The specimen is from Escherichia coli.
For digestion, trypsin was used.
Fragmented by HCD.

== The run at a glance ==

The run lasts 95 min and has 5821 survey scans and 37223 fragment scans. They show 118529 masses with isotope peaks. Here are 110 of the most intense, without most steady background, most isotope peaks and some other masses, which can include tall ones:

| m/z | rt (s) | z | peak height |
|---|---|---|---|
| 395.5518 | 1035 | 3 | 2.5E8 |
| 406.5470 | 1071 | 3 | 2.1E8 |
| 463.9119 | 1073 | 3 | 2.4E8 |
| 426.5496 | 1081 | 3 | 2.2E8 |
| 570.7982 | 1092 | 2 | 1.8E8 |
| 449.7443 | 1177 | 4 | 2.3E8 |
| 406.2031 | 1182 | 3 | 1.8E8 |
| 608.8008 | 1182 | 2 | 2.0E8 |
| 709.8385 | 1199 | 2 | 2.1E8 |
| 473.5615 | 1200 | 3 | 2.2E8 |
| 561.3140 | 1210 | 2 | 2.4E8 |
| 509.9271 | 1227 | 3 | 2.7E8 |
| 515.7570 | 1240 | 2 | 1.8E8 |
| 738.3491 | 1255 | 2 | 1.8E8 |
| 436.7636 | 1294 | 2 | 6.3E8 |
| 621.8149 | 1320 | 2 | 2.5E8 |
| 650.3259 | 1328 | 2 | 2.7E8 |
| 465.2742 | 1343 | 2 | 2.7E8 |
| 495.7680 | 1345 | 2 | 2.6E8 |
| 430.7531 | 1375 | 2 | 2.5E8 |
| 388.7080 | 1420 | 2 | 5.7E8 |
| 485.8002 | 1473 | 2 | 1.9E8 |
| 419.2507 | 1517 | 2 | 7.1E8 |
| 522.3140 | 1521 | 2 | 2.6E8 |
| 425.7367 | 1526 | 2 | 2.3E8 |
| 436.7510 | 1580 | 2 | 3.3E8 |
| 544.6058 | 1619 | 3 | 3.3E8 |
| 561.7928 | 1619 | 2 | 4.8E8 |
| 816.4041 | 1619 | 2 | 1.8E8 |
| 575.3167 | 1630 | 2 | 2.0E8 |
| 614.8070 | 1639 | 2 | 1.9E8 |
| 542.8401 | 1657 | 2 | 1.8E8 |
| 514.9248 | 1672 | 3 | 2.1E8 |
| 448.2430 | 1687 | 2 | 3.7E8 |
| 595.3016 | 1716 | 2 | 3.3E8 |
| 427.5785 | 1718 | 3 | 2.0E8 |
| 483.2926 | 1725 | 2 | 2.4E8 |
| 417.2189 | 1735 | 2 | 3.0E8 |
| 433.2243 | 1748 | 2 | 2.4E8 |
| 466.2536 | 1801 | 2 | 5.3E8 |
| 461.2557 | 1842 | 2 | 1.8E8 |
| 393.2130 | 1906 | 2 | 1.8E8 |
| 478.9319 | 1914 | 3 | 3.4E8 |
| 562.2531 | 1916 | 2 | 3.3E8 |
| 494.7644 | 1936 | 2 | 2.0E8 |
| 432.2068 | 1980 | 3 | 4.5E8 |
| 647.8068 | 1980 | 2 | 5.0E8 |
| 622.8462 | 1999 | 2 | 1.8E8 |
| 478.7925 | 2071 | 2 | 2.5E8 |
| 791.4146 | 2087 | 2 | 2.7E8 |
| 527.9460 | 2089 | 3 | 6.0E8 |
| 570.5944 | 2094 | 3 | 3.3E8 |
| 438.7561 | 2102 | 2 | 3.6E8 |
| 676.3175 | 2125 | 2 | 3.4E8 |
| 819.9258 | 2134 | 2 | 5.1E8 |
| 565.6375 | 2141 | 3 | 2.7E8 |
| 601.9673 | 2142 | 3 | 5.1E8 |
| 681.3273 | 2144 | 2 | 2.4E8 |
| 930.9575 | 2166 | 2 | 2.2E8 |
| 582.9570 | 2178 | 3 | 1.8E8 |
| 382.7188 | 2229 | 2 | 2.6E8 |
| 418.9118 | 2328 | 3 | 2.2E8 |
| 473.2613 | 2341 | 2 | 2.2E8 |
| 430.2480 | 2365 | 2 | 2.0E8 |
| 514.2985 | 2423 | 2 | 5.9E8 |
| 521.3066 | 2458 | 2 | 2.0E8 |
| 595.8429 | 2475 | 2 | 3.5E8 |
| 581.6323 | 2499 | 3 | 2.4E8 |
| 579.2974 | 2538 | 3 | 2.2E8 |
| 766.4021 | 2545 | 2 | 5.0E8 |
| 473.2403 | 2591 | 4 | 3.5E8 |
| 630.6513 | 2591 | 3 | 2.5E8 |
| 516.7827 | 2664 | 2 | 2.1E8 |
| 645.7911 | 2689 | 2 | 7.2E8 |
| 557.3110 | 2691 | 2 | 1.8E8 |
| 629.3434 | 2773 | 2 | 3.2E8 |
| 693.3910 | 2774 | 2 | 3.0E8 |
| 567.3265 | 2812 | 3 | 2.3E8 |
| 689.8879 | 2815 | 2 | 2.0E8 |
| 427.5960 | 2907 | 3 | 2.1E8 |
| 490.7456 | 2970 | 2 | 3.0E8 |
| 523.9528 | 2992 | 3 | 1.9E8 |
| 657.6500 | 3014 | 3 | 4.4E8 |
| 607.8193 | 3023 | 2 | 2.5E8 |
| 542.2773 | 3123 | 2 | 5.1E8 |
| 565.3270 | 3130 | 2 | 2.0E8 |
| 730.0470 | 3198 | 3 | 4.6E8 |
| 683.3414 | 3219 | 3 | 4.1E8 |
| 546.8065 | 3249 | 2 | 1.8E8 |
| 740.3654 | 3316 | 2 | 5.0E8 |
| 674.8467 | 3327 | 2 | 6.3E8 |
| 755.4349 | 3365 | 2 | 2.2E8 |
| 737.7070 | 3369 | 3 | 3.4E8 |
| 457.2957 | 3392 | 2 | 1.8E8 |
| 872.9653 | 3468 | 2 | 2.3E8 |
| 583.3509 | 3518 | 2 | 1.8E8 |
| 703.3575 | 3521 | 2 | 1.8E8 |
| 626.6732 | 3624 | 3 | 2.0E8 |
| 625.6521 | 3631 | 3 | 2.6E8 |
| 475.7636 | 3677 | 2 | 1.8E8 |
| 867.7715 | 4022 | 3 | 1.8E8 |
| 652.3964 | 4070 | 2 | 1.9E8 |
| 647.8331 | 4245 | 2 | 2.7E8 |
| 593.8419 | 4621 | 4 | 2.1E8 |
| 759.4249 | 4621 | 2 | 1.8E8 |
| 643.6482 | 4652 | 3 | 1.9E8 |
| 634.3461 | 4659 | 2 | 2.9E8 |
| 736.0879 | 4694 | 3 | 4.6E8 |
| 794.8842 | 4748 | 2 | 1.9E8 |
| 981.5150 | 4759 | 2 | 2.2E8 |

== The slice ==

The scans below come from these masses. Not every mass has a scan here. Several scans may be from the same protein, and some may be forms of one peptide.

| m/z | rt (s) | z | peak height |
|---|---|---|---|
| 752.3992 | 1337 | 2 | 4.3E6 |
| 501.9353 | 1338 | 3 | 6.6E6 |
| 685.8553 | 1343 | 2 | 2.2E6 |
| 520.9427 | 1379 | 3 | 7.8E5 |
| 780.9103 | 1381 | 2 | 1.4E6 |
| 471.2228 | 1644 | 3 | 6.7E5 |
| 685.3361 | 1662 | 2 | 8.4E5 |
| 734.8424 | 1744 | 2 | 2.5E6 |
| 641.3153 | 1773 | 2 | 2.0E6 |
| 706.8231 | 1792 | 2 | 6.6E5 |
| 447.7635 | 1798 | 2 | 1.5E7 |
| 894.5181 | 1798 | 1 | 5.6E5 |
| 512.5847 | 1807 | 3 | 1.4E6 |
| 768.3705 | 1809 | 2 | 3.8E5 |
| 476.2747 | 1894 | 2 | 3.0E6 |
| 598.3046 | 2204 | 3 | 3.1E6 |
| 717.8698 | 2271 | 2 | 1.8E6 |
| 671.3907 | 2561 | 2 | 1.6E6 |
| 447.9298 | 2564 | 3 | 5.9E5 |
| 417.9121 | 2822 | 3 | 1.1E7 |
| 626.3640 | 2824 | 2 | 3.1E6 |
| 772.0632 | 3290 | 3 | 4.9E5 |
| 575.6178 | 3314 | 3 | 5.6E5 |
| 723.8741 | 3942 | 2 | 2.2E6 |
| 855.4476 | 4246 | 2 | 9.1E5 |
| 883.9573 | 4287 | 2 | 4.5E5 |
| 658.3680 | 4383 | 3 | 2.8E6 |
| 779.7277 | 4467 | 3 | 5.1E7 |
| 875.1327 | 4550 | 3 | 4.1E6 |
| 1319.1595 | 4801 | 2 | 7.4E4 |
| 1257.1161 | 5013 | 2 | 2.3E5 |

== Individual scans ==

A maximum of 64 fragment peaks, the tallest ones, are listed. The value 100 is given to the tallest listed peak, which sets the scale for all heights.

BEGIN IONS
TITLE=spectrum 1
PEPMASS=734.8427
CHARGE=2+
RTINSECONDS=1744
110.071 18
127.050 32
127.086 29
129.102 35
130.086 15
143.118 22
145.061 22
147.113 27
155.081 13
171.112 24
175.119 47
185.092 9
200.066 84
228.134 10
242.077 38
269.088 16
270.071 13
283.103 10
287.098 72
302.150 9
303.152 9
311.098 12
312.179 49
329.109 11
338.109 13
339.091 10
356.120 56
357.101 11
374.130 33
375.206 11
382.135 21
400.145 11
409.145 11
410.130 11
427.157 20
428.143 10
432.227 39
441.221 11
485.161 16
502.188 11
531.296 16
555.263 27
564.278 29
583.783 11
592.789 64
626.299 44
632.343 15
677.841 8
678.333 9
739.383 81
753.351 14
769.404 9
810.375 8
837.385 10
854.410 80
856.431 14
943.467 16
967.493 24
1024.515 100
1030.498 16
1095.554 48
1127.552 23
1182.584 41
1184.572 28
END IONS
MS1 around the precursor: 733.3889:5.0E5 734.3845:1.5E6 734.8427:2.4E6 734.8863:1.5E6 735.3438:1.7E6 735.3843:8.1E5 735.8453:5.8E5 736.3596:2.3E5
Proposed peptides:
1) (+57.02)-DNSAGLDLANEHR [low]
2) D(+57.02)NSAGLDLANEHR [very low]
Source protein: Bifunctional protein PutA (putA, P09546), if the peptide is right
Matched peaks for the first candidate: 1024.515: y9+, 739.383: y6+, 854.410: y7+, 287.098: b2+, 356.120: b3-H2O+, 312.179: y2+, 1095.554: y10+, 175.119: y1+, 626.299: y5+, 1182.584: y11+, 374.130: b3+, 555.263: y4+, 171.112: internal-GL, 967.493: y8+, 145.061: a1+, 143.118: internal-GL-CO, 427.157: b4-H2O+, 110.071: imm H, 485.161: b5-NH3+, 269.088: b2-H2O+, 270.071: b2-NH3+, 357.101: b3-NH3+, 502.188: b5+, 441.221: y3+, 428.143: b4-NH3+, 837.385: y7-NH3+

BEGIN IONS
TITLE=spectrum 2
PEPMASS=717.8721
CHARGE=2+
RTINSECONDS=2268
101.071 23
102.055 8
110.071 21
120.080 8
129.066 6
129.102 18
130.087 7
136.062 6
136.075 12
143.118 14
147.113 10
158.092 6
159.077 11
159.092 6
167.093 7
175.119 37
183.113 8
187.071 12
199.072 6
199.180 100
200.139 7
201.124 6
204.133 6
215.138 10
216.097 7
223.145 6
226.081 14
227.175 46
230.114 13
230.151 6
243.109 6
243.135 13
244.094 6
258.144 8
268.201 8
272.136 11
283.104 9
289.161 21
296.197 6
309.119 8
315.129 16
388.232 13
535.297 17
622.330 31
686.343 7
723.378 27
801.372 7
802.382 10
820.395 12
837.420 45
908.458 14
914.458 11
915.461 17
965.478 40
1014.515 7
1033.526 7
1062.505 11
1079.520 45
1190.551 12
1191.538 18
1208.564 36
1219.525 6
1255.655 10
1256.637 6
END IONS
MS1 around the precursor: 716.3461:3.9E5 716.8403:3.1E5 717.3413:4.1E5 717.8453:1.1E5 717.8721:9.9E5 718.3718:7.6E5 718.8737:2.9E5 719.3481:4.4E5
Proposed peptides:
1) LLENGANTSFVNR [high]
Source protein: Bifunctional protein PutA (putA, P09546)
Matched peaks: 199.180: a2+, 227.175: b2+, 837.420: y7+, 1079.520: y10+, 965.478: y9+, 175.119: y1+, 1208.564: y11+, 622.330: y5+, 723.378: y6+, 101.071: internal-GA-CO, 289.161: y2+, 1191.538: y11-NH3+, 535.297: y4+, 908.458: y8+, 226.081: internal-EN-H2O, 243.135: internal-LE, 388.232: y3+, 1190.551: y11-H2O+, 820.395: y7-NH3+, 272.136: y2-NH3+, 215.138: internal-LE-CO, 102.055: imm E, 120.080: imm F, 216.097: internal-NT, 158.092: y1-NH3+, 243.109: internal-NGA, 129.066: internal-GA, 244.094: internal-EN

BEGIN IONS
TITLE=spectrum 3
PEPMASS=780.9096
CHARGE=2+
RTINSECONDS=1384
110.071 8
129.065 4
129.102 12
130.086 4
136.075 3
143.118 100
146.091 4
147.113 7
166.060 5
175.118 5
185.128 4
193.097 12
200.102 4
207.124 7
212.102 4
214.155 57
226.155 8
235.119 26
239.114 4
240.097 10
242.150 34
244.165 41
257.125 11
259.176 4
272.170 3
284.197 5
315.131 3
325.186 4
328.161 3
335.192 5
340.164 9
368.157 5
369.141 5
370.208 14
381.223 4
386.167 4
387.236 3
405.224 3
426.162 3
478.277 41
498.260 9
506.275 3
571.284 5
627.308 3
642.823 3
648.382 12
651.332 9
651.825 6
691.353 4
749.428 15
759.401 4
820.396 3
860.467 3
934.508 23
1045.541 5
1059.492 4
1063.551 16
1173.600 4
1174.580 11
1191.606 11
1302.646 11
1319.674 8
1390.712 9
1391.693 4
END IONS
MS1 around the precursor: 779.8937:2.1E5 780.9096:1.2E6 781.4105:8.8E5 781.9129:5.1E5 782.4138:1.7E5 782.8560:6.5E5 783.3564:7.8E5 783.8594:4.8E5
Proposed peptides:
1) (+57.02)-LAQQEGQTGLPHPK [fairly high]
Source protein: Bifunctional protein PutA (putA, P09546)
Matched peaks: 143.118: a1+, 214.155: a2+, 244.165: y2+, 478.277: y4+, 242.150: b2+, 235.119: internal-PH, 934.508: y9+, 1063.551: y10+, 749.428: y7+, 370.208: b3+, 129.102: y1-H2O+, 648.382: y6+, 1174.580: y11-NH3+, 1302.646: y12-NH3+, 1191.606: y11+, 257.125: internal-QQ, 1390.712: y13+, 651.332: y12-H2O++, 110.071: imm H, 226.155: y2-H2O+, 1319.674: y12+, 207.124: internal-PH-CO, 147.113: y1+, 651.825: y12-NH3++, 1045.541: y10-H2O+, 368.157: internal-QQE-H2O, 200.102: internal-AQ, 130.086: y1-NH3+, 386.167: internal-QQE, 1173.600: y11-H2O+, 381.223: y3+, 328.161: internal-AQQ, 627.308: b5+, 315.131: internal-QEG, 860.467: y8-NH3+, 405.224: internal-GLPH

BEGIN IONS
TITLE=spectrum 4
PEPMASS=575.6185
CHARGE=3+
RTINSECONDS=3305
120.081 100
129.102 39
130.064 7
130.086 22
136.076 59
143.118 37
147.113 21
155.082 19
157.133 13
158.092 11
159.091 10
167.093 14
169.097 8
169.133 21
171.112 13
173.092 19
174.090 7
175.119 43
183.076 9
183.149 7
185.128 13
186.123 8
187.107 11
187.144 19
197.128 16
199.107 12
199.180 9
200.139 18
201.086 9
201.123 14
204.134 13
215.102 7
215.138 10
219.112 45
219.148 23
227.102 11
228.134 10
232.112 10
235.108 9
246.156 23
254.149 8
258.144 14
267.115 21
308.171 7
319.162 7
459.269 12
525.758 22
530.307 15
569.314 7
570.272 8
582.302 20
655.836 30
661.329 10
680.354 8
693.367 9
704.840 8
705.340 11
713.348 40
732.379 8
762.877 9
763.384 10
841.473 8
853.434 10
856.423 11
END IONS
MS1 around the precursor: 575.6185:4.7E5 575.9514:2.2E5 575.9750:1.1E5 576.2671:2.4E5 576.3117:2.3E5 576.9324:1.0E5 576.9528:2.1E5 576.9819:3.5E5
Proposed peptides:
1) EAVDFLH(+57.02)YYAGQVR [fairly high]
Source protein: Bifunctional protein PutA (putA, P09546)
Matched peaks: 120.081: imm F, 136.076: imm Y, 175.119: y1+, 713.348: y11++, 655.836: y10++, 525.758: y8++, 582.302: y9++, 173.092: a2+, 530.307: y5+, 459.269: y4+, 705.340: y11-NH3++ iso1, 158.092: y1-NH3+, 856.423: y7+, 763.384: y12++ iso1, 693.367: y6+, 762.877: y12++, 201.086: b2+, 183.076: b2-H2O+, 704.840: y11-NH3++

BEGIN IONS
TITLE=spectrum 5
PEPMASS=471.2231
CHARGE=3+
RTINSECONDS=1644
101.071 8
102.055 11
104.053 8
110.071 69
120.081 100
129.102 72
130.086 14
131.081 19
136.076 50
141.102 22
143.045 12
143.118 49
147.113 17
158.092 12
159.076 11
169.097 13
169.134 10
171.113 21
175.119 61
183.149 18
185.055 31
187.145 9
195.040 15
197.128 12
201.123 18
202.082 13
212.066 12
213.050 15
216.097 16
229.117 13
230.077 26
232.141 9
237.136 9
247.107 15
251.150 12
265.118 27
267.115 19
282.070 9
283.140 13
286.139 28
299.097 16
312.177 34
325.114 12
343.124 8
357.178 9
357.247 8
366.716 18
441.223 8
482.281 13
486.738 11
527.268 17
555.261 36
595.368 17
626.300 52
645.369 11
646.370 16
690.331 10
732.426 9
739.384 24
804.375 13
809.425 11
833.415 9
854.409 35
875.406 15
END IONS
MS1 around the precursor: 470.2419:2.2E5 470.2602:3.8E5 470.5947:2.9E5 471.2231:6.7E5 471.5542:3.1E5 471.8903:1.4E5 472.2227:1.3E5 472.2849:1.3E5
Proposed peptides:
1) DNSAGLDLANEHR [high]
Source protein: Bifunctional protein PutA (putA, P09546)
Matched peaks: 110.071: imm H, 175.119: y1+, 626.300: y5+, 555.261: y4+, 854.409: y7+, 312.177: y2+, 286.139: internal-GLD, 230.077: b2+, 739.384: y6+, 299.097: b3-H2O+, 216.097: internal-SAG, 213.050: b2-NH3+, 202.082: a2+, 212.066: b2-H2O+, 158.092: y1-NH3+, 102.055: imm E, 357.178: internal-AGLD, 441.223: y3+

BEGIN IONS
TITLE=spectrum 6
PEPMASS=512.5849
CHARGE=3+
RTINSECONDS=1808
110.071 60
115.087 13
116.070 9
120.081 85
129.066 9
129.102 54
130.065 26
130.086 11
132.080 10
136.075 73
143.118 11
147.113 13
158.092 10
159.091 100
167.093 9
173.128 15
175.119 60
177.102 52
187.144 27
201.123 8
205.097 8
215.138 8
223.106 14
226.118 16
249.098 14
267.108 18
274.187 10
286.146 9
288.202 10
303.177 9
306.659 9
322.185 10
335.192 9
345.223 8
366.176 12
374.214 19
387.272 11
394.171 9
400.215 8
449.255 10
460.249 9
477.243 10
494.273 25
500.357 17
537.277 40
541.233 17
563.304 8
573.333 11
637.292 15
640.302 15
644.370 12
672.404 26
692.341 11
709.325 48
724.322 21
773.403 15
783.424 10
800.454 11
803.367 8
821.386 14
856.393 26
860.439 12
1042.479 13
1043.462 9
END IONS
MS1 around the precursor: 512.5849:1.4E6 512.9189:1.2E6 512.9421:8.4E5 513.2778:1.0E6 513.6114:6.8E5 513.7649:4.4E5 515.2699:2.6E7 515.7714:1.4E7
Proposed peptides:
1) KVEHWFGDYAQR [high]
Source protein: T-protein (tyrA, P07023)
Matched peaks: 159.091: imm W, 120.081: imm F, 136.075: imm Y, 175.119: y1+, 110.071: imm H, 177.102: internal-FG-CO, 709.325: y6+, 537.277: y4+, 856.393: y7+, 494.273: b4+, 374.214: y3+, 267.108: internal-EH, 249.098: internal-EH-H2O, 1042.479: y8+, 366.176: internal-VEH, 158.092: y1-NH3+, 477.243: b4-NH3+, 303.177: y2+, 205.097: internal-FG

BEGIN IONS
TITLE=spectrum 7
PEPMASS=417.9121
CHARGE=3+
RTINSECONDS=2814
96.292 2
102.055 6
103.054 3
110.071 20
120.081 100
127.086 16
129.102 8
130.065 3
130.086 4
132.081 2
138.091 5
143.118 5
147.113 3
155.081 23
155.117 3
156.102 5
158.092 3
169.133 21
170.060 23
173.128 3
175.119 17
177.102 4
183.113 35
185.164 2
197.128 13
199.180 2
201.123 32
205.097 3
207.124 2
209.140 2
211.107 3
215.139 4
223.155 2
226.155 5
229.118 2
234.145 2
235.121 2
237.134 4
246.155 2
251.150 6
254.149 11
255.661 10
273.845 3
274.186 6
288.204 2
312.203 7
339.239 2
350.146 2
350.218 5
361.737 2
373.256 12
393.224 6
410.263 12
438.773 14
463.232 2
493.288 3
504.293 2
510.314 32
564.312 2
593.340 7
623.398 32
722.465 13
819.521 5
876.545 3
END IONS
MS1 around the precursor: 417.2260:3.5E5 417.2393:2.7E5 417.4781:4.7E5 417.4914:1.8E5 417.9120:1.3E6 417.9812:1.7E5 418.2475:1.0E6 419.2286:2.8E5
Proposed peptides:
1) EVFGPVLHVVR [high]
Source protein: Bifunctional protein PutA (putA, P09546)
Matched peaks: 120.081: imm F, 623.398: y5+, 510.314: y4+, 201.123: a2+, 155.081: internal-GP, 169.133: internal-PV-CO, 110.071: imm H, 175.119: y1+, 127.086: internal-GP-CO, 438.773: y8++, 197.128: internal-PV, 722.465: y6+, 373.256: y3+, 410.263: y7++, 254.149: internal-GPV, 255.661: y4++, 312.203: y5++, 274.186: y2+, 102.055: a1+, 251.150: internal-LH, 819.521: y7+, 350.218: internal-VLH, 177.102: internal-FG-CO, 237.134: internal-HV, 211.107: b2-H2O+, 205.097: internal-FG, 493.288: y4-NH3+, 876.545: y8+, 158.092: y1-NH3+, 209.140: internal-HV-CO, 361.737: y6++, 229.118: b2+, 223.155: internal-LH-CO

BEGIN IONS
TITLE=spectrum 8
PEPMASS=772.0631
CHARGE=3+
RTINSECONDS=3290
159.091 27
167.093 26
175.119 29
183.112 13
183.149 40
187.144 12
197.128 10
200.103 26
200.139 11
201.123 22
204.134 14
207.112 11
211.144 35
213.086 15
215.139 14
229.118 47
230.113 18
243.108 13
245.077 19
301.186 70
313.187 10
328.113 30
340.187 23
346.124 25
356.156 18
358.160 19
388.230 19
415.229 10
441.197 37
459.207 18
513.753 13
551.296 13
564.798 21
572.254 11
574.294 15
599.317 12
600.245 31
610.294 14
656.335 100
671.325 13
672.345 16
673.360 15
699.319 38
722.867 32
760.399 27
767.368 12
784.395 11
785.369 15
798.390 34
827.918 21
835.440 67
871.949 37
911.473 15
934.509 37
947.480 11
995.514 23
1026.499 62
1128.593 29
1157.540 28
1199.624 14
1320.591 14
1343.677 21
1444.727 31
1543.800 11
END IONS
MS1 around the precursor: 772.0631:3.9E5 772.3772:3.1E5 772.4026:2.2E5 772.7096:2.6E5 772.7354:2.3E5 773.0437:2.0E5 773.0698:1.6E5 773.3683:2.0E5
Proposed peptides:
1) IDETIAQVTGSAH(+57.02)VGNLYVNR [fairly high]
Source protein: Bifunctional protein PutA (putA, P09546)
Matched peaks: 835.440: y7+, 229.118: b2+, 934.509: y8+, 441.197: b4-H2O+, 871.949: y16++, 722.867: y13++, 1444.727: y13+, 328.113: internal-DET-H2O, 175.119: y1+, 1128.593: y9+, 346.124: internal-DET, 201.123: a2+, 827.918: y15-NH3++, 564.798: y9++, 1343.677: y12+, 358.160: b3+, 388.230: y3+, 459.207: b4+, 672.345: y12++, 1199.624: y10+, 551.296: y4+, 1543.800: y14+, 313.187: internal-IAQ

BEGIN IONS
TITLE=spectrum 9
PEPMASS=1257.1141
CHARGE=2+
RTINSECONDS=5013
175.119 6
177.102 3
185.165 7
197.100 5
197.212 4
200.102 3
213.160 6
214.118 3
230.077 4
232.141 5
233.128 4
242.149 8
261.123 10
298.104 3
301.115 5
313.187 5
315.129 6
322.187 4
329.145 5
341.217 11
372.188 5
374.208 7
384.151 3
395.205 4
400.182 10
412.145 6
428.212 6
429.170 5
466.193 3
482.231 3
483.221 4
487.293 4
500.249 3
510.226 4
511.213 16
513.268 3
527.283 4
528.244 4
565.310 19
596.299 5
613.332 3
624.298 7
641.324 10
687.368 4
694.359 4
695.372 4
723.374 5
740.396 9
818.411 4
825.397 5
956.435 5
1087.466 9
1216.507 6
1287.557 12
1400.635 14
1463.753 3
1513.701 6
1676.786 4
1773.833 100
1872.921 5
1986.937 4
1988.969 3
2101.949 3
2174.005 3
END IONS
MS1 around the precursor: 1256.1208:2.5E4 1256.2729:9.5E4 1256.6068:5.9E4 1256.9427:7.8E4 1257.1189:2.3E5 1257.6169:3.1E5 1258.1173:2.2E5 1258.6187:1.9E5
Proposed peptides:
1) VLQADNVPYILAEMMMEGLYGR [high]
Source protein: Glutaminase 1 (glsA1, P77454)
Matched peaks: 1773.833: y15+, 565.310: y5+, 1400.635: y12+, 1287.557: y11+, 341.217: b3+, 400.182: internal-ADNV, 261.123: internal-PY, 641.324: b6+, 1087.466: y9+, 740.396: b7+, 242.149: internal-LQ, 624.298: b6-NH3+, 374.208: internal-PYI, 185.165: a2+, 428.212: internal-LQAD, 213.160: b2+, 315.129: internal-QAD, 175.119: y1+, 1513.701: y13+, 1216.507: y10+, 825.397: y7+, 1872.921: y16+, 429.170: internal-QADN, 313.187: internal-LQA, 329.145: internal-DNV, 723.374: b7-NH3+, 232.141: y2+, 301.115: internal-ADN, 956.435: y8+, 230.077: internal-DN, 687.368: internal-PYILAE, 1676.786: y14+, 233.128: internal-PY-CO, 1986.937: y17+, 694.359: y6+, 487.293: internal-PYIL, 395.205: y3+, 527.283: b5+, 2101.949: y18+, 200.102: internal-QA, 214.118: internal-NV, 613.332: a6+

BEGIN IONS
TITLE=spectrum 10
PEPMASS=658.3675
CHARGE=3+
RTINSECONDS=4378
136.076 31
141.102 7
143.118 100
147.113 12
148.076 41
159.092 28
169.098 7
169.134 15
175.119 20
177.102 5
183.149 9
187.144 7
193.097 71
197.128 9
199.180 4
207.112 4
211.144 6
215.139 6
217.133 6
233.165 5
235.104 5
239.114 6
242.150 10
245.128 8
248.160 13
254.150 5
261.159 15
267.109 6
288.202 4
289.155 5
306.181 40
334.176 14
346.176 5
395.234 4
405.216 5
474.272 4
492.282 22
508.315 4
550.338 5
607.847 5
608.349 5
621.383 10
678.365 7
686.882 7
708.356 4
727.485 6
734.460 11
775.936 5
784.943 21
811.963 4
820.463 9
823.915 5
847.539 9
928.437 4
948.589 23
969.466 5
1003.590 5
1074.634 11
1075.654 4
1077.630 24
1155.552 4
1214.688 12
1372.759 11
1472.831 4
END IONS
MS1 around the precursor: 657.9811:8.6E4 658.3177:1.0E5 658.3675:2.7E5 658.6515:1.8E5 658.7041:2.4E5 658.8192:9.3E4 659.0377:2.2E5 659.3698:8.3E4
Proposed peptides:
1) (+57.02)-IYAPVGTHETLLAYLVR [medium]
Source protein: Bifunctional protein PutA (putA, P09546), if the peptide is right
Matched peaks: 143.118: a1+, 306.181: a2+, 136.076: imm Y, 1077.630: y9+, 948.589: y8+, 784.943: y14++, 175.119: y1+, 169.134: internal-PV-CO, 334.176: b2+, 1214.688: y10+, 734.460: y6+, 1372.759: y12+, 820.463: y15++, 197.128: internal-PV, 847.539: y7+, 187.144: internal-TL-CO, 678.365: y12-NH3++, 686.882: y12++, 141.102: internal-AP-CO, 169.098: internal-AP, 239.114: internal-TH, 215.139: internal-TL, 267.109: internal-HE, 405.216: b3+, 254.150: internal-PVG, 608.349: y10++ iso1, 607.847: y10++, 550.338: y4+, 775.936: y14-H2O++

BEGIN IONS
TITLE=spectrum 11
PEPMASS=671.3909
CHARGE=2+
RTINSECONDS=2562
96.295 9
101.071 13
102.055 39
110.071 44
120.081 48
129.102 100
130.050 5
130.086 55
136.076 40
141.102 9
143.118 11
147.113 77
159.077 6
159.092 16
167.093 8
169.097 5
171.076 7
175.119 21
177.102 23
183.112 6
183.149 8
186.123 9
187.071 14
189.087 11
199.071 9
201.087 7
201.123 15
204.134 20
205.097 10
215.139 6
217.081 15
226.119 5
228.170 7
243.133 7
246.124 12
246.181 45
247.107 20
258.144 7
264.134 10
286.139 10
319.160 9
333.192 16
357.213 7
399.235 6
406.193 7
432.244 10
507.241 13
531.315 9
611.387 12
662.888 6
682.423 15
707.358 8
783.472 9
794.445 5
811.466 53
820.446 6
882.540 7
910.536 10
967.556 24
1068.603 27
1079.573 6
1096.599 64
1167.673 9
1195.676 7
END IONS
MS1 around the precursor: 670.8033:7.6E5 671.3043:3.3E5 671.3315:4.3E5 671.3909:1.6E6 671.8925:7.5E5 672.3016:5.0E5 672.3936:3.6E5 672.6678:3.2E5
Proposed peptides:
1) RLELVAEVGEVK [high]
Source protein: T-protein (tyrA, P07023)
Matched peaks: 129.102: y1-H2O+, 147.113: y1+, 1096.599: b10+, 130.086: y1-NH3+, 811.466: b7+, 246.181: y2+, 102.055: imm E, 1068.603: a10+, 967.556: b9+, 682.423: b6+, 611.387: b5+, 432.244: y4+, 286.139: internal-EVG, 910.536: b8+, 783.472: a7+, 1167.673: a11+, 531.315: y5+, 228.170: y2-H2O+, 1195.676: b11+, 357.213: y3-H2O+, 882.540: a8+, 1079.573: b10-NH3+, 399.235: b3+, 794.445: b7-NH3+

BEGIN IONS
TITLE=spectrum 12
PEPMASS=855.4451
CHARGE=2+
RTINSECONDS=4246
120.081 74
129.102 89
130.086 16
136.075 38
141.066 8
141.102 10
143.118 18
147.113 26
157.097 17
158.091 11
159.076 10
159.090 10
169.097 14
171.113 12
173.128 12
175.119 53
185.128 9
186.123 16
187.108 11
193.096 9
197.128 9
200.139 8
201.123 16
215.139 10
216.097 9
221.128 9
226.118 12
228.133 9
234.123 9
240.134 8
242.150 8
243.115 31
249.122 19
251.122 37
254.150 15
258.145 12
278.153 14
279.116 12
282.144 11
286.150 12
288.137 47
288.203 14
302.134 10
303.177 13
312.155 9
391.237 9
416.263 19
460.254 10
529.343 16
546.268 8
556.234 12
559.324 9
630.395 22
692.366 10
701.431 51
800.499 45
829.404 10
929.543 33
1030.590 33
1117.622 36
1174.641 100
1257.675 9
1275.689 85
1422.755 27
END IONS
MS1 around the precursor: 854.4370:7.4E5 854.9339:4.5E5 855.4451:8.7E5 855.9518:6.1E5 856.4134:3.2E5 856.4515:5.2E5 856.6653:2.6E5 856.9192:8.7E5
Proposed peptides:
1) GVMFTGSTEVATLLQR [high]
Source protein: Bifunctional protein PutA (putA, P09546)
Matched peaks: 1174.641: y11+, 129.102: a2+, 1275.689: y12+, 120.081: imm F, 175.119: y1+, 701.431: y6+, 288.137: b3+, 800.499: y7+, 251.122: internal-MF-CO, 1117.622: y10+, 929.543: y8+, 1030.590: y9+, 1422.755: y13+, 630.395: y5+, 416.263: y3+, 249.122: internal-FT, 143.118: internal-VA-CO, 157.097: b2+, 529.343: y4+, 303.177: y2+, 279.116: internal-MF, 286.150: y2-NH3+, 171.113: internal-VA, 158.091: y1-NH3+, 215.139: internal-TL, 159.076: internal-TG, 197.128: internal-TL-H2O, 221.128: internal-FT-CO, 1257.675: y12-H2O+, 141.066: internal-TG-H2O, 242.150: internal-LQ

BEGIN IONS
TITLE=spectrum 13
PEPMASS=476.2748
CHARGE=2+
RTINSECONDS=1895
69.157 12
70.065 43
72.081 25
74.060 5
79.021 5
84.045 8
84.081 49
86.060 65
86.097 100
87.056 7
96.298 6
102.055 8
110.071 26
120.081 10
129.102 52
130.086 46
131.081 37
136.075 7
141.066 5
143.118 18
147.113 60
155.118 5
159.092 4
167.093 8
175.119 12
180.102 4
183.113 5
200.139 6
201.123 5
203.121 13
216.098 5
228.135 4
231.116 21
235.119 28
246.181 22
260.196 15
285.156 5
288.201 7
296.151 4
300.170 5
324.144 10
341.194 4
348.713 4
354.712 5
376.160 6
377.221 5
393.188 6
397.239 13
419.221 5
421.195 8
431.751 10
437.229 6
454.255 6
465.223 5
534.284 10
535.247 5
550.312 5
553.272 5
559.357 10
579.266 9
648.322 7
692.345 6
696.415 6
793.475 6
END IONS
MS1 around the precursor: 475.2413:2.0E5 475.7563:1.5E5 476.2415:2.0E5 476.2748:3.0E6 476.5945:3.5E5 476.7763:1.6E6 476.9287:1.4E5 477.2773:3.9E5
Proposed peptides:
1) (+57.02)-TPHWLIK [fairly high]
Source protein: Bifunctional protein PutA (putA, P09546)
Matched peaks: 86.097: imm L/I, 147.113: y1+, 129.102: y1-H2O+, 84.081: imm K-NH3, 130.086: y1-NH3+, 70.065: imm P, 131.081: a1+, 235.119: internal-PH, 110.071: imm H, 260.196: y2+, 397.239: y6++, 559.357: y4+, 534.284: internal-PHWL, 324.144: internal-HW, 579.266: b4+, 421.195: internal-PHW, 793.475: y6+, 696.415: y5+, 437.229: internal-HWL, 692.345: b5+, 393.188: b3+, 300.170: internal-WL, 550.312: internal-HWLI, 74.060: imm T, 296.151: internal-HW-CO, 348.713: y5++, 159.092: imm W, 228.135: a2+

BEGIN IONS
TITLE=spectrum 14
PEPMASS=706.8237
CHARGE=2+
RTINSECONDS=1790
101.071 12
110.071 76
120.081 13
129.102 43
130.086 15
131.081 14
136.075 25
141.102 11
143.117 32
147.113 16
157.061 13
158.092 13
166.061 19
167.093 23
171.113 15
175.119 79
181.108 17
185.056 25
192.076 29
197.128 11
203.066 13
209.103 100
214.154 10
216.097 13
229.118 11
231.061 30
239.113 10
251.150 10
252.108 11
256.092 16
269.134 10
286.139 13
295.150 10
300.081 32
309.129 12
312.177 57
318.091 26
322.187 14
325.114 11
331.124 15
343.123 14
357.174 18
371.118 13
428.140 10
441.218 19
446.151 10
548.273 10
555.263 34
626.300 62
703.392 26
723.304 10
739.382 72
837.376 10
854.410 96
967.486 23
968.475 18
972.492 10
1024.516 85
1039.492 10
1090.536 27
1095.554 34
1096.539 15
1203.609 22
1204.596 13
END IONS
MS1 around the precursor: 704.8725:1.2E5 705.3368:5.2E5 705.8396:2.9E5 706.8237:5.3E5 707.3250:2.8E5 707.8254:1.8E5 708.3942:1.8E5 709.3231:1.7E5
Compared with scan 5, this peptide measures about 0.99 Da heavier. Shared peaks include that scan's y1+, y2+, y3+, y4+, y5+, y6+ and y7+. Shifted by that mass: scan 5's b2+ to 231.061.
Proposed peptides:
1) DN(+0.98)SAGLDLANEHR [high]
Source protein: Bifunctional protein PutA (putA, P09546)
Matched peaks: 854.410: y7+, 1024.516: y9+, 175.119: y1+, 110.071: imm H, 739.382: y6+, 626.300: y5+, 312.177: y2+, 1095.554: y10+, 555.263: y4+, 300.081: b3-H2O+, 143.117: internal-GL-CO, 231.061: b2+, 318.091: b3+, 967.486: y8+, 441.218: y3+, 357.174: internal-AGLD, 171.113: internal-GL, 331.124: internal-N(+0.98)SAG, 216.097: internal-SAG, 158.092: y1-NH3+, 371.118: b4-H2O+, 203.066: a2+, 286.139: internal-GLD, 229.118: internal-LD, 837.376: y7-NH3+, 428.140: b5-H2O+, 295.150: y2-NH3+, 446.151: b5+

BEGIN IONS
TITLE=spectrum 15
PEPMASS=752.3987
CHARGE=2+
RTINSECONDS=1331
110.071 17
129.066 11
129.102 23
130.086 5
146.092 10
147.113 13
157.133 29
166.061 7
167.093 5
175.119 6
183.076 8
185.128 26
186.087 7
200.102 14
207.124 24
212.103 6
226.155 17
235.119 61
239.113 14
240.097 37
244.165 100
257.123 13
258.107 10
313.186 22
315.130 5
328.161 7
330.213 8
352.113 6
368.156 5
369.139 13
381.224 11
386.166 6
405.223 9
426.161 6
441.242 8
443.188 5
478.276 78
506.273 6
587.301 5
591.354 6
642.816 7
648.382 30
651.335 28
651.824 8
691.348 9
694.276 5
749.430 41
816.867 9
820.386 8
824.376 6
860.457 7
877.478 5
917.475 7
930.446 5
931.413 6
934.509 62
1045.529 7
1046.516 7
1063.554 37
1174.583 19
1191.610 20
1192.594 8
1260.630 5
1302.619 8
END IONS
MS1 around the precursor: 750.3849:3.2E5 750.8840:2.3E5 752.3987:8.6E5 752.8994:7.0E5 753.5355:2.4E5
Relative to scan 3, this peptide measures about 57.02 Da lighter. Recurring here: scan 3's y2+, y3+, y4+, y6+, y7+, y9+, y10+ and y11+. Shifted by that mass: that scan's b2+ to 185.128, b3+ to 313.186.
Proposed peptides:
1) LAQQEGQTGLPHPK [high]
Source protein: Bifunctional protein PutA (putA, P09546)
Matched peaks: 244.165: y2+, 478.276: y4+, 934.509: y9+, 235.119: internal-PH, 749.430: y7+, 1063.554: y10+, 240.097: internal-QE-H2O, 648.382: y6+, 157.133: a2+, 651.335: y12-H2O++, 185.128: b2+, 207.124: internal-PH-CO, 129.102: y1-H2O+, 313.186: b3+, 1191.610: y11+, 1174.583: y11-NH3+, 110.071: imm H, 226.155: y2-H2O+, 200.102: internal-AQ, 147.113: y1+, 257.123: internal-QQ, 381.224: y3+, 258.107: internal-QE, 405.223: internal-GLPH, 441.242: b4+, 651.824: y12-NH3++, 917.475: y9-NH3+, 1046.516: y10-NH3+, 328.161: internal-AQQ, 860.457: y8-NH3+, 186.087: internal-GQ, 386.166: internal-QQE, 368.156: internal-QQE-H2O, 315.130: internal-QEG, 587.301: y11-H2O++, 1260.630: b12+, 130.086: y1-NH3+, 443.188: internal-QQEG

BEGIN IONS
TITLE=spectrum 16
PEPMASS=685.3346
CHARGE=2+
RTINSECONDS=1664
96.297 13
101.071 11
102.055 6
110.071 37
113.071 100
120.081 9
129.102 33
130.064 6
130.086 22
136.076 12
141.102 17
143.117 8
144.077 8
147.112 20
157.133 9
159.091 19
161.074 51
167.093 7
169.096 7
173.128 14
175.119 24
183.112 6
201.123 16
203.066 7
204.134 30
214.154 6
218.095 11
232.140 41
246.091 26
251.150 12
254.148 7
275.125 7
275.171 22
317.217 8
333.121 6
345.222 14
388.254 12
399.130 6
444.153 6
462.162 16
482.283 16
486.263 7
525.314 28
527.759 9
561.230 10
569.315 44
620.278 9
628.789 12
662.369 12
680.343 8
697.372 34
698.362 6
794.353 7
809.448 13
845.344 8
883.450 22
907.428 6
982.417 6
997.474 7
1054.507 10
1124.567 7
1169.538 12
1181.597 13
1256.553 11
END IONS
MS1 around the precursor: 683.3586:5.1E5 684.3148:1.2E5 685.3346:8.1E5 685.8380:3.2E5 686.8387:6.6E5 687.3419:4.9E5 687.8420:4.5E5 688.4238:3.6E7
Proposed peptides:
1) ISN(+0.98)GNWQSHIGR [high]
Source protein: Bifunctional protein PutA (putA, P09546)
Matched peaks: 569.315: y5+, 232.140: y2+, 110.071: imm H, 697.372: y6+, 175.119: y1+, 883.450: y7+, 159.091: imm W, 482.283: y4+, 201.123: b2+, 345.222: y3+, 173.128: a2+, 628.789: y11++, 1169.538: y10+, 101.071: imm Q, 1054.507: y9+, 527.759: y9++, 620.278: y11-NH3++, 680.343: y6-NH3+, 183.112: b2-H2O+

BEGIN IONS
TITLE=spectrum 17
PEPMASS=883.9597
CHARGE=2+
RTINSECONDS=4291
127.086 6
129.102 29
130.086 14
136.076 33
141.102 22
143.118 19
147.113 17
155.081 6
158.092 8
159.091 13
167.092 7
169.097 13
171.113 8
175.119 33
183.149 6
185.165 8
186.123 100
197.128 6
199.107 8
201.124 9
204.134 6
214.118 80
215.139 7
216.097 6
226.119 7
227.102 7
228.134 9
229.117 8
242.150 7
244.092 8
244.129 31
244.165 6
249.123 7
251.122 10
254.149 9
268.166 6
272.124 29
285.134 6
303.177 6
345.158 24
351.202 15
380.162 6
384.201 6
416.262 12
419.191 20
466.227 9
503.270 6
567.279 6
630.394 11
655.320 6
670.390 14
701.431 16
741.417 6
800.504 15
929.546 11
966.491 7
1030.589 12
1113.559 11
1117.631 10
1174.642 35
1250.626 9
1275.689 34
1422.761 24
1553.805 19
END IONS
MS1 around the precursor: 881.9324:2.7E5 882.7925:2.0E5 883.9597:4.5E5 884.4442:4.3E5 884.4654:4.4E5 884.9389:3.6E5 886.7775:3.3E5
Relative to scan 12, the neutral mass is about 57.03 Da heavier. Recurring here: scan 12's y6+, y7+, y8+, y9+, y10+, y11+, y12+ and y13+. Shifted by that mass: that scan's b3+ to 345.158.
Proposed peptides:
1) (+57.02)-GVMFTGSTEVATLLQR [medium]
Source protein: Bifunctional protein PutA (putA, P09546), if the peptide is right
Matched peaks: 186.123: a2+, 214.118: b2+, 1174.642: y11+, 1275.689: y12+, 175.119: y1+, 1422.761: y13+, 345.158: b3+, 1553.805: y14+, 143.118: internal-VA-CO, 701.431: y6+, 800.504: y7+, 416.262: y3+, 1030.589: y9+, 630.394: y5+, 929.546: y8+, 1117.631: y10+, 201.124: internal-EV-CO, 171.113: internal-VA, 229.117: internal-EV, 158.092: y1-NH3+, 249.123: internal-FT, 215.139: internal-TL, 242.150: internal-LQ, 197.128: internal-TL-H2O, 303.177: y2+, 380.162: internal-MFT

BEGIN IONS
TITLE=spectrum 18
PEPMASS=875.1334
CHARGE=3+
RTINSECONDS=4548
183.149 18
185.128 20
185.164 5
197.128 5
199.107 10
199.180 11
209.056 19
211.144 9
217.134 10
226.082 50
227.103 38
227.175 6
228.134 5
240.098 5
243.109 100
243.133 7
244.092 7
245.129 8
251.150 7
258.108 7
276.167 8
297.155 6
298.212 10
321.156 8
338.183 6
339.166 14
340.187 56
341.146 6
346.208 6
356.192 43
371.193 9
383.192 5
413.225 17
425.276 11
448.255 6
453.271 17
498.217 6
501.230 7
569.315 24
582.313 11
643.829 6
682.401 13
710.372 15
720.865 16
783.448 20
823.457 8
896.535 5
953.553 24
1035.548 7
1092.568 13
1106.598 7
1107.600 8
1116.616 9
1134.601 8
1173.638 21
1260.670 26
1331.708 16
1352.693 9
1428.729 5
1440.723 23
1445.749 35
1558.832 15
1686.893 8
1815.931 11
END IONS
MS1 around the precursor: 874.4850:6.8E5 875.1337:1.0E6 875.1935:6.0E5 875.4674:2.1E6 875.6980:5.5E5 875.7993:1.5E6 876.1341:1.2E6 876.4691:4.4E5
Proposed peptides:
1) NQLPELIEQINASGYGLTLGVHTR [high]
Source protein: Bifunctional protein PutA (putA, P09546)
Matched peaks: 243.109: b2+, 340.187: internal-LPE, 226.082: b2-NH3+, 356.192: b3+, 227.103: internal-PE, 1445.749: y14+, 1260.670: y12+, 569.315: y5+, 953.553: y9+, 1173.638: y11+, 783.448: y7+, 183.149: internal-LP-CO, 453.271: internal-LPEL, 413.225: y3+, 1331.708: y13+, 710.372: internal-PELIEQ, 1558.832: y15+, 339.166: b3-NH3+, 682.401: y6+, 1815.931: y17+, 582.313: internal-PELIE, 199.180: internal-LI-CO, 199.107: internal-PE-CO, 1116.616: y10+, 211.144: internal-LP, 371.193: internal-IEQ, 276.167: y2+, 1134.601: y21++, 1686.893: y16+, 243.133: internal-EL, 258.108: internal-EQ, 338.183: b3-H2O+, 227.175: internal-LI, 896.535: y8+, 1428.729: y14-NH3+, 240.098: internal-EQ-H2O, 228.134: internal-IN

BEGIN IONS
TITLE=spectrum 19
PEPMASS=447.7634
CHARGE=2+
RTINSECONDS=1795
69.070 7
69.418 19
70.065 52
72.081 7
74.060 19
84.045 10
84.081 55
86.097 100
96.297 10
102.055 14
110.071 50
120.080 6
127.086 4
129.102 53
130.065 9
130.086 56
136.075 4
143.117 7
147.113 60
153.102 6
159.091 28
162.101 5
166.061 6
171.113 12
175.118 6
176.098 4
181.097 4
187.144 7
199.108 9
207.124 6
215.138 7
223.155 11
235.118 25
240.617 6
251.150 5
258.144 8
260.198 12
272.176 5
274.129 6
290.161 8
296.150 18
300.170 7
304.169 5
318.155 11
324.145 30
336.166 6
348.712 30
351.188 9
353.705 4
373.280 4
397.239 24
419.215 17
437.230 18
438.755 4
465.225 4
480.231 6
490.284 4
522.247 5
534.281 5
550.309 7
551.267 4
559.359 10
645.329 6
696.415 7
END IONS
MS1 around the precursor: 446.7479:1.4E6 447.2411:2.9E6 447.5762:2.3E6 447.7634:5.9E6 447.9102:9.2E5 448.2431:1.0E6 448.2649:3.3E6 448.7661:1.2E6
Compared with scan 13, the neutral mass is about 57.02 Da lighter. The peaks in common include that scan's y1+, y2+, y4+, y5+, y5++ and y6++. Shifted by that mass: that scan's b3+ to 336.166, b4+ to 522.247.
Proposed peptides:
1) TPHWLIK [high]
Source protein: Bifunctional protein PutA (putA, P09546)
Matched peaks: 86.097: imm L/I, 147.113: y1+, 130.086: y1-NH3+, 84.081: imm K-NH3, 129.102: y1-H2O+, 70.065: imm P, 110.071: imm H, 324.145: internal-HW, 348.712: y5++, 159.091: imm W, 235.118: internal-PH, 397.239: y6++, 74.060: a1+, 437.230: internal-HWL, 296.150: internal-HW-CO, 260.198: y2+, 171.113: a2+, 318.155: b3-H2O+, 559.359: y4+, 199.108: b2+, 300.170: internal-WL, 696.415: y5+, 550.309: internal-HWLI, 207.124: internal-PH-CO, 336.166: b3+, 534.281: internal-PHWL, 522.247: b4+, 272.176: internal-WL-CO, 438.755: precursor-H2O++, 181.097: b2-H2O+, 373.280: y3+

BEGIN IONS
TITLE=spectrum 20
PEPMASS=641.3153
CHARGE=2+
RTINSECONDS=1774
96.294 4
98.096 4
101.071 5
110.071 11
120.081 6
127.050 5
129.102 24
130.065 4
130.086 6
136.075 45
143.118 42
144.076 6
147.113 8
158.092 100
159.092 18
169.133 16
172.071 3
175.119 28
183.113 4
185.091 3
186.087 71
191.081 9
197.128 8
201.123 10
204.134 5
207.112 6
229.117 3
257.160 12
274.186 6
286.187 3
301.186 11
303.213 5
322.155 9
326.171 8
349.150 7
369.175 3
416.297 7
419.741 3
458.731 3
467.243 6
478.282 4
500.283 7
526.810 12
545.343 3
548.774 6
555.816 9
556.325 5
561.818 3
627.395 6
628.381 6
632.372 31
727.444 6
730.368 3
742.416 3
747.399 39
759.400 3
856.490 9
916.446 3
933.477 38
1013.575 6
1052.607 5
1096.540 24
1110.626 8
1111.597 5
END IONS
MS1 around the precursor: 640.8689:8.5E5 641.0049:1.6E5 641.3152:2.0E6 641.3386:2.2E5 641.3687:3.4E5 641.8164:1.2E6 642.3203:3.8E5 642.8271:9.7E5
Proposed peptides:
1) (+57.02)-GAYWDSEIKR [medium]
Source protein: Bifunctional protein PutA (putA, P09546), if the peptide is right
Matched peaks: 158.092: a2+, 186.087: b2+, 136.075: imm Y, 747.399: y6+, 933.477: y7+, 632.372: y5+, 175.119: y1+, 1096.540: y8+, 159.092: imm W, 349.150: b3+, 416.297: y3+, 467.243: y7++, 548.774: y8++, 303.213: y2+, 458.731: y7-NH3++, 730.368: y6-NH3+, 545.343: y4+, 286.187: y2-NH3+, 916.446: y7-NH3+

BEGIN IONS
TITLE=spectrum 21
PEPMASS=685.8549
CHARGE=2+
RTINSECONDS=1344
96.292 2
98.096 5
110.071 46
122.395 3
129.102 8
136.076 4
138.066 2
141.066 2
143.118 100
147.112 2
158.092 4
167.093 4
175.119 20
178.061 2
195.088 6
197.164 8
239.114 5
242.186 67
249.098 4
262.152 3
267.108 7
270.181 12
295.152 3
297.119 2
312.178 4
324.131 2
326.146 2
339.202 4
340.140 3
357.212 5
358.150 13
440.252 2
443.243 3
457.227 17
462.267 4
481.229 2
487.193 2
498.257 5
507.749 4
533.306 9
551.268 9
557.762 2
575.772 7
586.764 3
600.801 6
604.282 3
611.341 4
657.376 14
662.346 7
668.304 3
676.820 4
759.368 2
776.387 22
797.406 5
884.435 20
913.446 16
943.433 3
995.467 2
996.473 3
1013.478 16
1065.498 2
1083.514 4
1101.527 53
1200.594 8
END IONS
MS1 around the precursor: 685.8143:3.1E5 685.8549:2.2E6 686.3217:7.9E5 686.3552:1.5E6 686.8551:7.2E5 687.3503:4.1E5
Proposed peptides:
1) (+57.02)-LVSTHNEASLSR [medium]
Source protein: Bifunctional protein PutA (putA, P09546), if the peptide is right
Matched peaks: 143.118: a1+, 242.186: a2+, 1101.527: y10+, 110.071: imm H, 776.387: y7+, 175.119: y1+, 457.227: y8++, 913.446: y8+, 270.181: b2+, 533.306: y5+, 551.268: y10++, 1200.594: y11+, 662.346: y6+, 600.801: y11++, 239.114: internal-TH, 357.212: b3+, 339.202: b3-H2O+, 1083.514: y10-H2O+, 462.267: y4+, 507.749: y9++, 158.092: y1-NH3+, 996.473: b9+, 262.152: y2+, 440.252: b4-H2O+, 326.146: internal-STH, 759.368: y7-NH3+

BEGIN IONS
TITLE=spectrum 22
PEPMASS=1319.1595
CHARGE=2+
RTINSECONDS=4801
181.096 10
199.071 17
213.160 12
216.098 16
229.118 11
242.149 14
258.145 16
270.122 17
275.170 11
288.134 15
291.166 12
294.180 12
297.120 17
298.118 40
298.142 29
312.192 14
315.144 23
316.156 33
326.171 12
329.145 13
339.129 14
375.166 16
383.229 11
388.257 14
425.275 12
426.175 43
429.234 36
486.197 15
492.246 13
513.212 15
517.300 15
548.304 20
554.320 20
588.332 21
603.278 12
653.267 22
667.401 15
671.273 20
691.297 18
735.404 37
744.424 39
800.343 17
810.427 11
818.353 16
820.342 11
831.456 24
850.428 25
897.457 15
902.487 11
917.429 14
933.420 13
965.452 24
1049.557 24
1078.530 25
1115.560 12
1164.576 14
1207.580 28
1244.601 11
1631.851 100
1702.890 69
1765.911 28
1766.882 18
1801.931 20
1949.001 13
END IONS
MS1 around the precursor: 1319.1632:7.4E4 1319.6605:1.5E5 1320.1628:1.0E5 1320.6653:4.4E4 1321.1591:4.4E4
Proposed peptides:
1) EWQSGTFVAPTLIELDDFAELQK [high]
Source protein: Bifunctional protein PutA (putA, P09546)
Matched peaks: 1631.851: y14+, 1702.890: y15+, 426.175: b3-H2O+, 298.118: b2-H2O+, 735.404: y6+, 1207.580: y10+, 1078.530: y9+, 850.428: y7+, 965.452: y8+, 315.144: internal-WQ, 588.332: y5+, 554.320: internal-PTLIE, 671.273: b6-H2O+, 1801.931: y16+, 216.098: internal-QS, 258.145: y2-NH3+, 818.353: b7-H2O+, 517.300: y4+, 513.212: b4-H2O+, 667.401: internal-PTLIEL, 288.134: a2+, 312.192: internal-PTL, 388.257: y3+, 242.149: internal-LQ, 917.429: b8-H2O+, 1949.001: y17+, 294.180: internal-PTL-H2O, 425.275: internal-PTLI, 229.118: internal-LD, 383.229: internal-APTL, 275.170: y2+

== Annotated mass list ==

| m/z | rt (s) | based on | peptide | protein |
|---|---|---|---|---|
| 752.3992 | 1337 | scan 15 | LAQQEGQTGLPHPK | putA |
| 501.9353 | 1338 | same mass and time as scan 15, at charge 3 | LAQQEGQTGLPHPK | putA |
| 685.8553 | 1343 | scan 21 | (+57.02)-LVSTHNEASLSR (uncertain) | putA, if the peptide is right |
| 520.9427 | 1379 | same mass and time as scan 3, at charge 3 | (+57.02)-LAQQEGQTGLPHPK | putA |
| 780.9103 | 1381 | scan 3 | (+57.02)-LAQQEGQTGLPHPK | putA |
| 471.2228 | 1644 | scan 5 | DNSAGLDLANEHR | putA |
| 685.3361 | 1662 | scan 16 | ISN(+0.98)GNWQSHIGR | putA |
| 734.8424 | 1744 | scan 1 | (+57.02)-DNSAGLDLANEHR (only a guess) | putA, if the peptide is right |
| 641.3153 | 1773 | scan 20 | (+57.02)-GAYWDSEIKR (uncertain) | putA, if the peptide is right |
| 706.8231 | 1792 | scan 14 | DN(+0.98)SAGLDLANEHR | putA |
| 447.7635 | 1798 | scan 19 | TPHWLIK | putA |
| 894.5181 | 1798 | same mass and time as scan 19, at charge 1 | TPHWLIK | putA |
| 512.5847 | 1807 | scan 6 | KVEHWFGDYAQR | tyrA |
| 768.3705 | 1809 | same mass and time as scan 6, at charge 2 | KVEHWFGDYAQR | tyrA |
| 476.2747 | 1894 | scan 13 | (+57.02)-TPHWLIK | putA |
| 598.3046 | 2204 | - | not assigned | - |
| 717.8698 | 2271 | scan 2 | LLENGANTSFVNR | putA |
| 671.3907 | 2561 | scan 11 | RLELVAEVGEVK | tyrA |
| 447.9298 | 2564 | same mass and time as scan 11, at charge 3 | RLELVAEVGEVK | tyrA |
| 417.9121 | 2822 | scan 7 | EVFGPVLHVVR | putA |
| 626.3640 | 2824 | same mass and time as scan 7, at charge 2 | EVFGPVLHVVR | putA |
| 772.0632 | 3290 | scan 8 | IDETIAQVTGSAH(+57.02)VGNLYVNR | putA |
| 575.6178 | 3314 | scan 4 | EAVDFLH(+57.02)YYAGQVR | putA |
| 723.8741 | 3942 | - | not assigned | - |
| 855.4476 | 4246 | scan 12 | GVMFTGSTEVATLLQR | putA |
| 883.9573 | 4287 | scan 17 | (+57.02)-GVMFTGSTEVATLLQR (uncertain) | putA, if the peptide is right |
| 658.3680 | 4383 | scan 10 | (+57.02)-IYAPVGTHETLLAYLVR (uncertain) | putA, if the peptide is right |
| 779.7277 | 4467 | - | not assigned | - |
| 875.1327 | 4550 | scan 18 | NQLPELIEQINASGYGLTLGVHTR | putA |
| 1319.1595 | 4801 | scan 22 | EWQSGTFVAPTLIELDDFAELQK | putA |
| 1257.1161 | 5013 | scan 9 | VLQADNVPYILAEMMMEGLYGR | glsA1 |

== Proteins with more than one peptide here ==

- Scans 2, 3, 4, 5, 7, 8, 12, 13, 14, 15, 16, 18, 19 and 22: 11 peptides of Bifunctional protein PutA (putA, P09546). These scans cover residues 28-34, 189-200, 557-569, 591-604, 617-629, 745-758, 850-865, 995-1028 and 1032-1076 of its 1320 residues. Scans 1, 10, 17, 20 and 21 may belong here too.
- Scans 6 and 11: 2 peptides of T-protein (tyrA, P07023). These scans cover residues 26-37 and 345-356 of its 373 residues.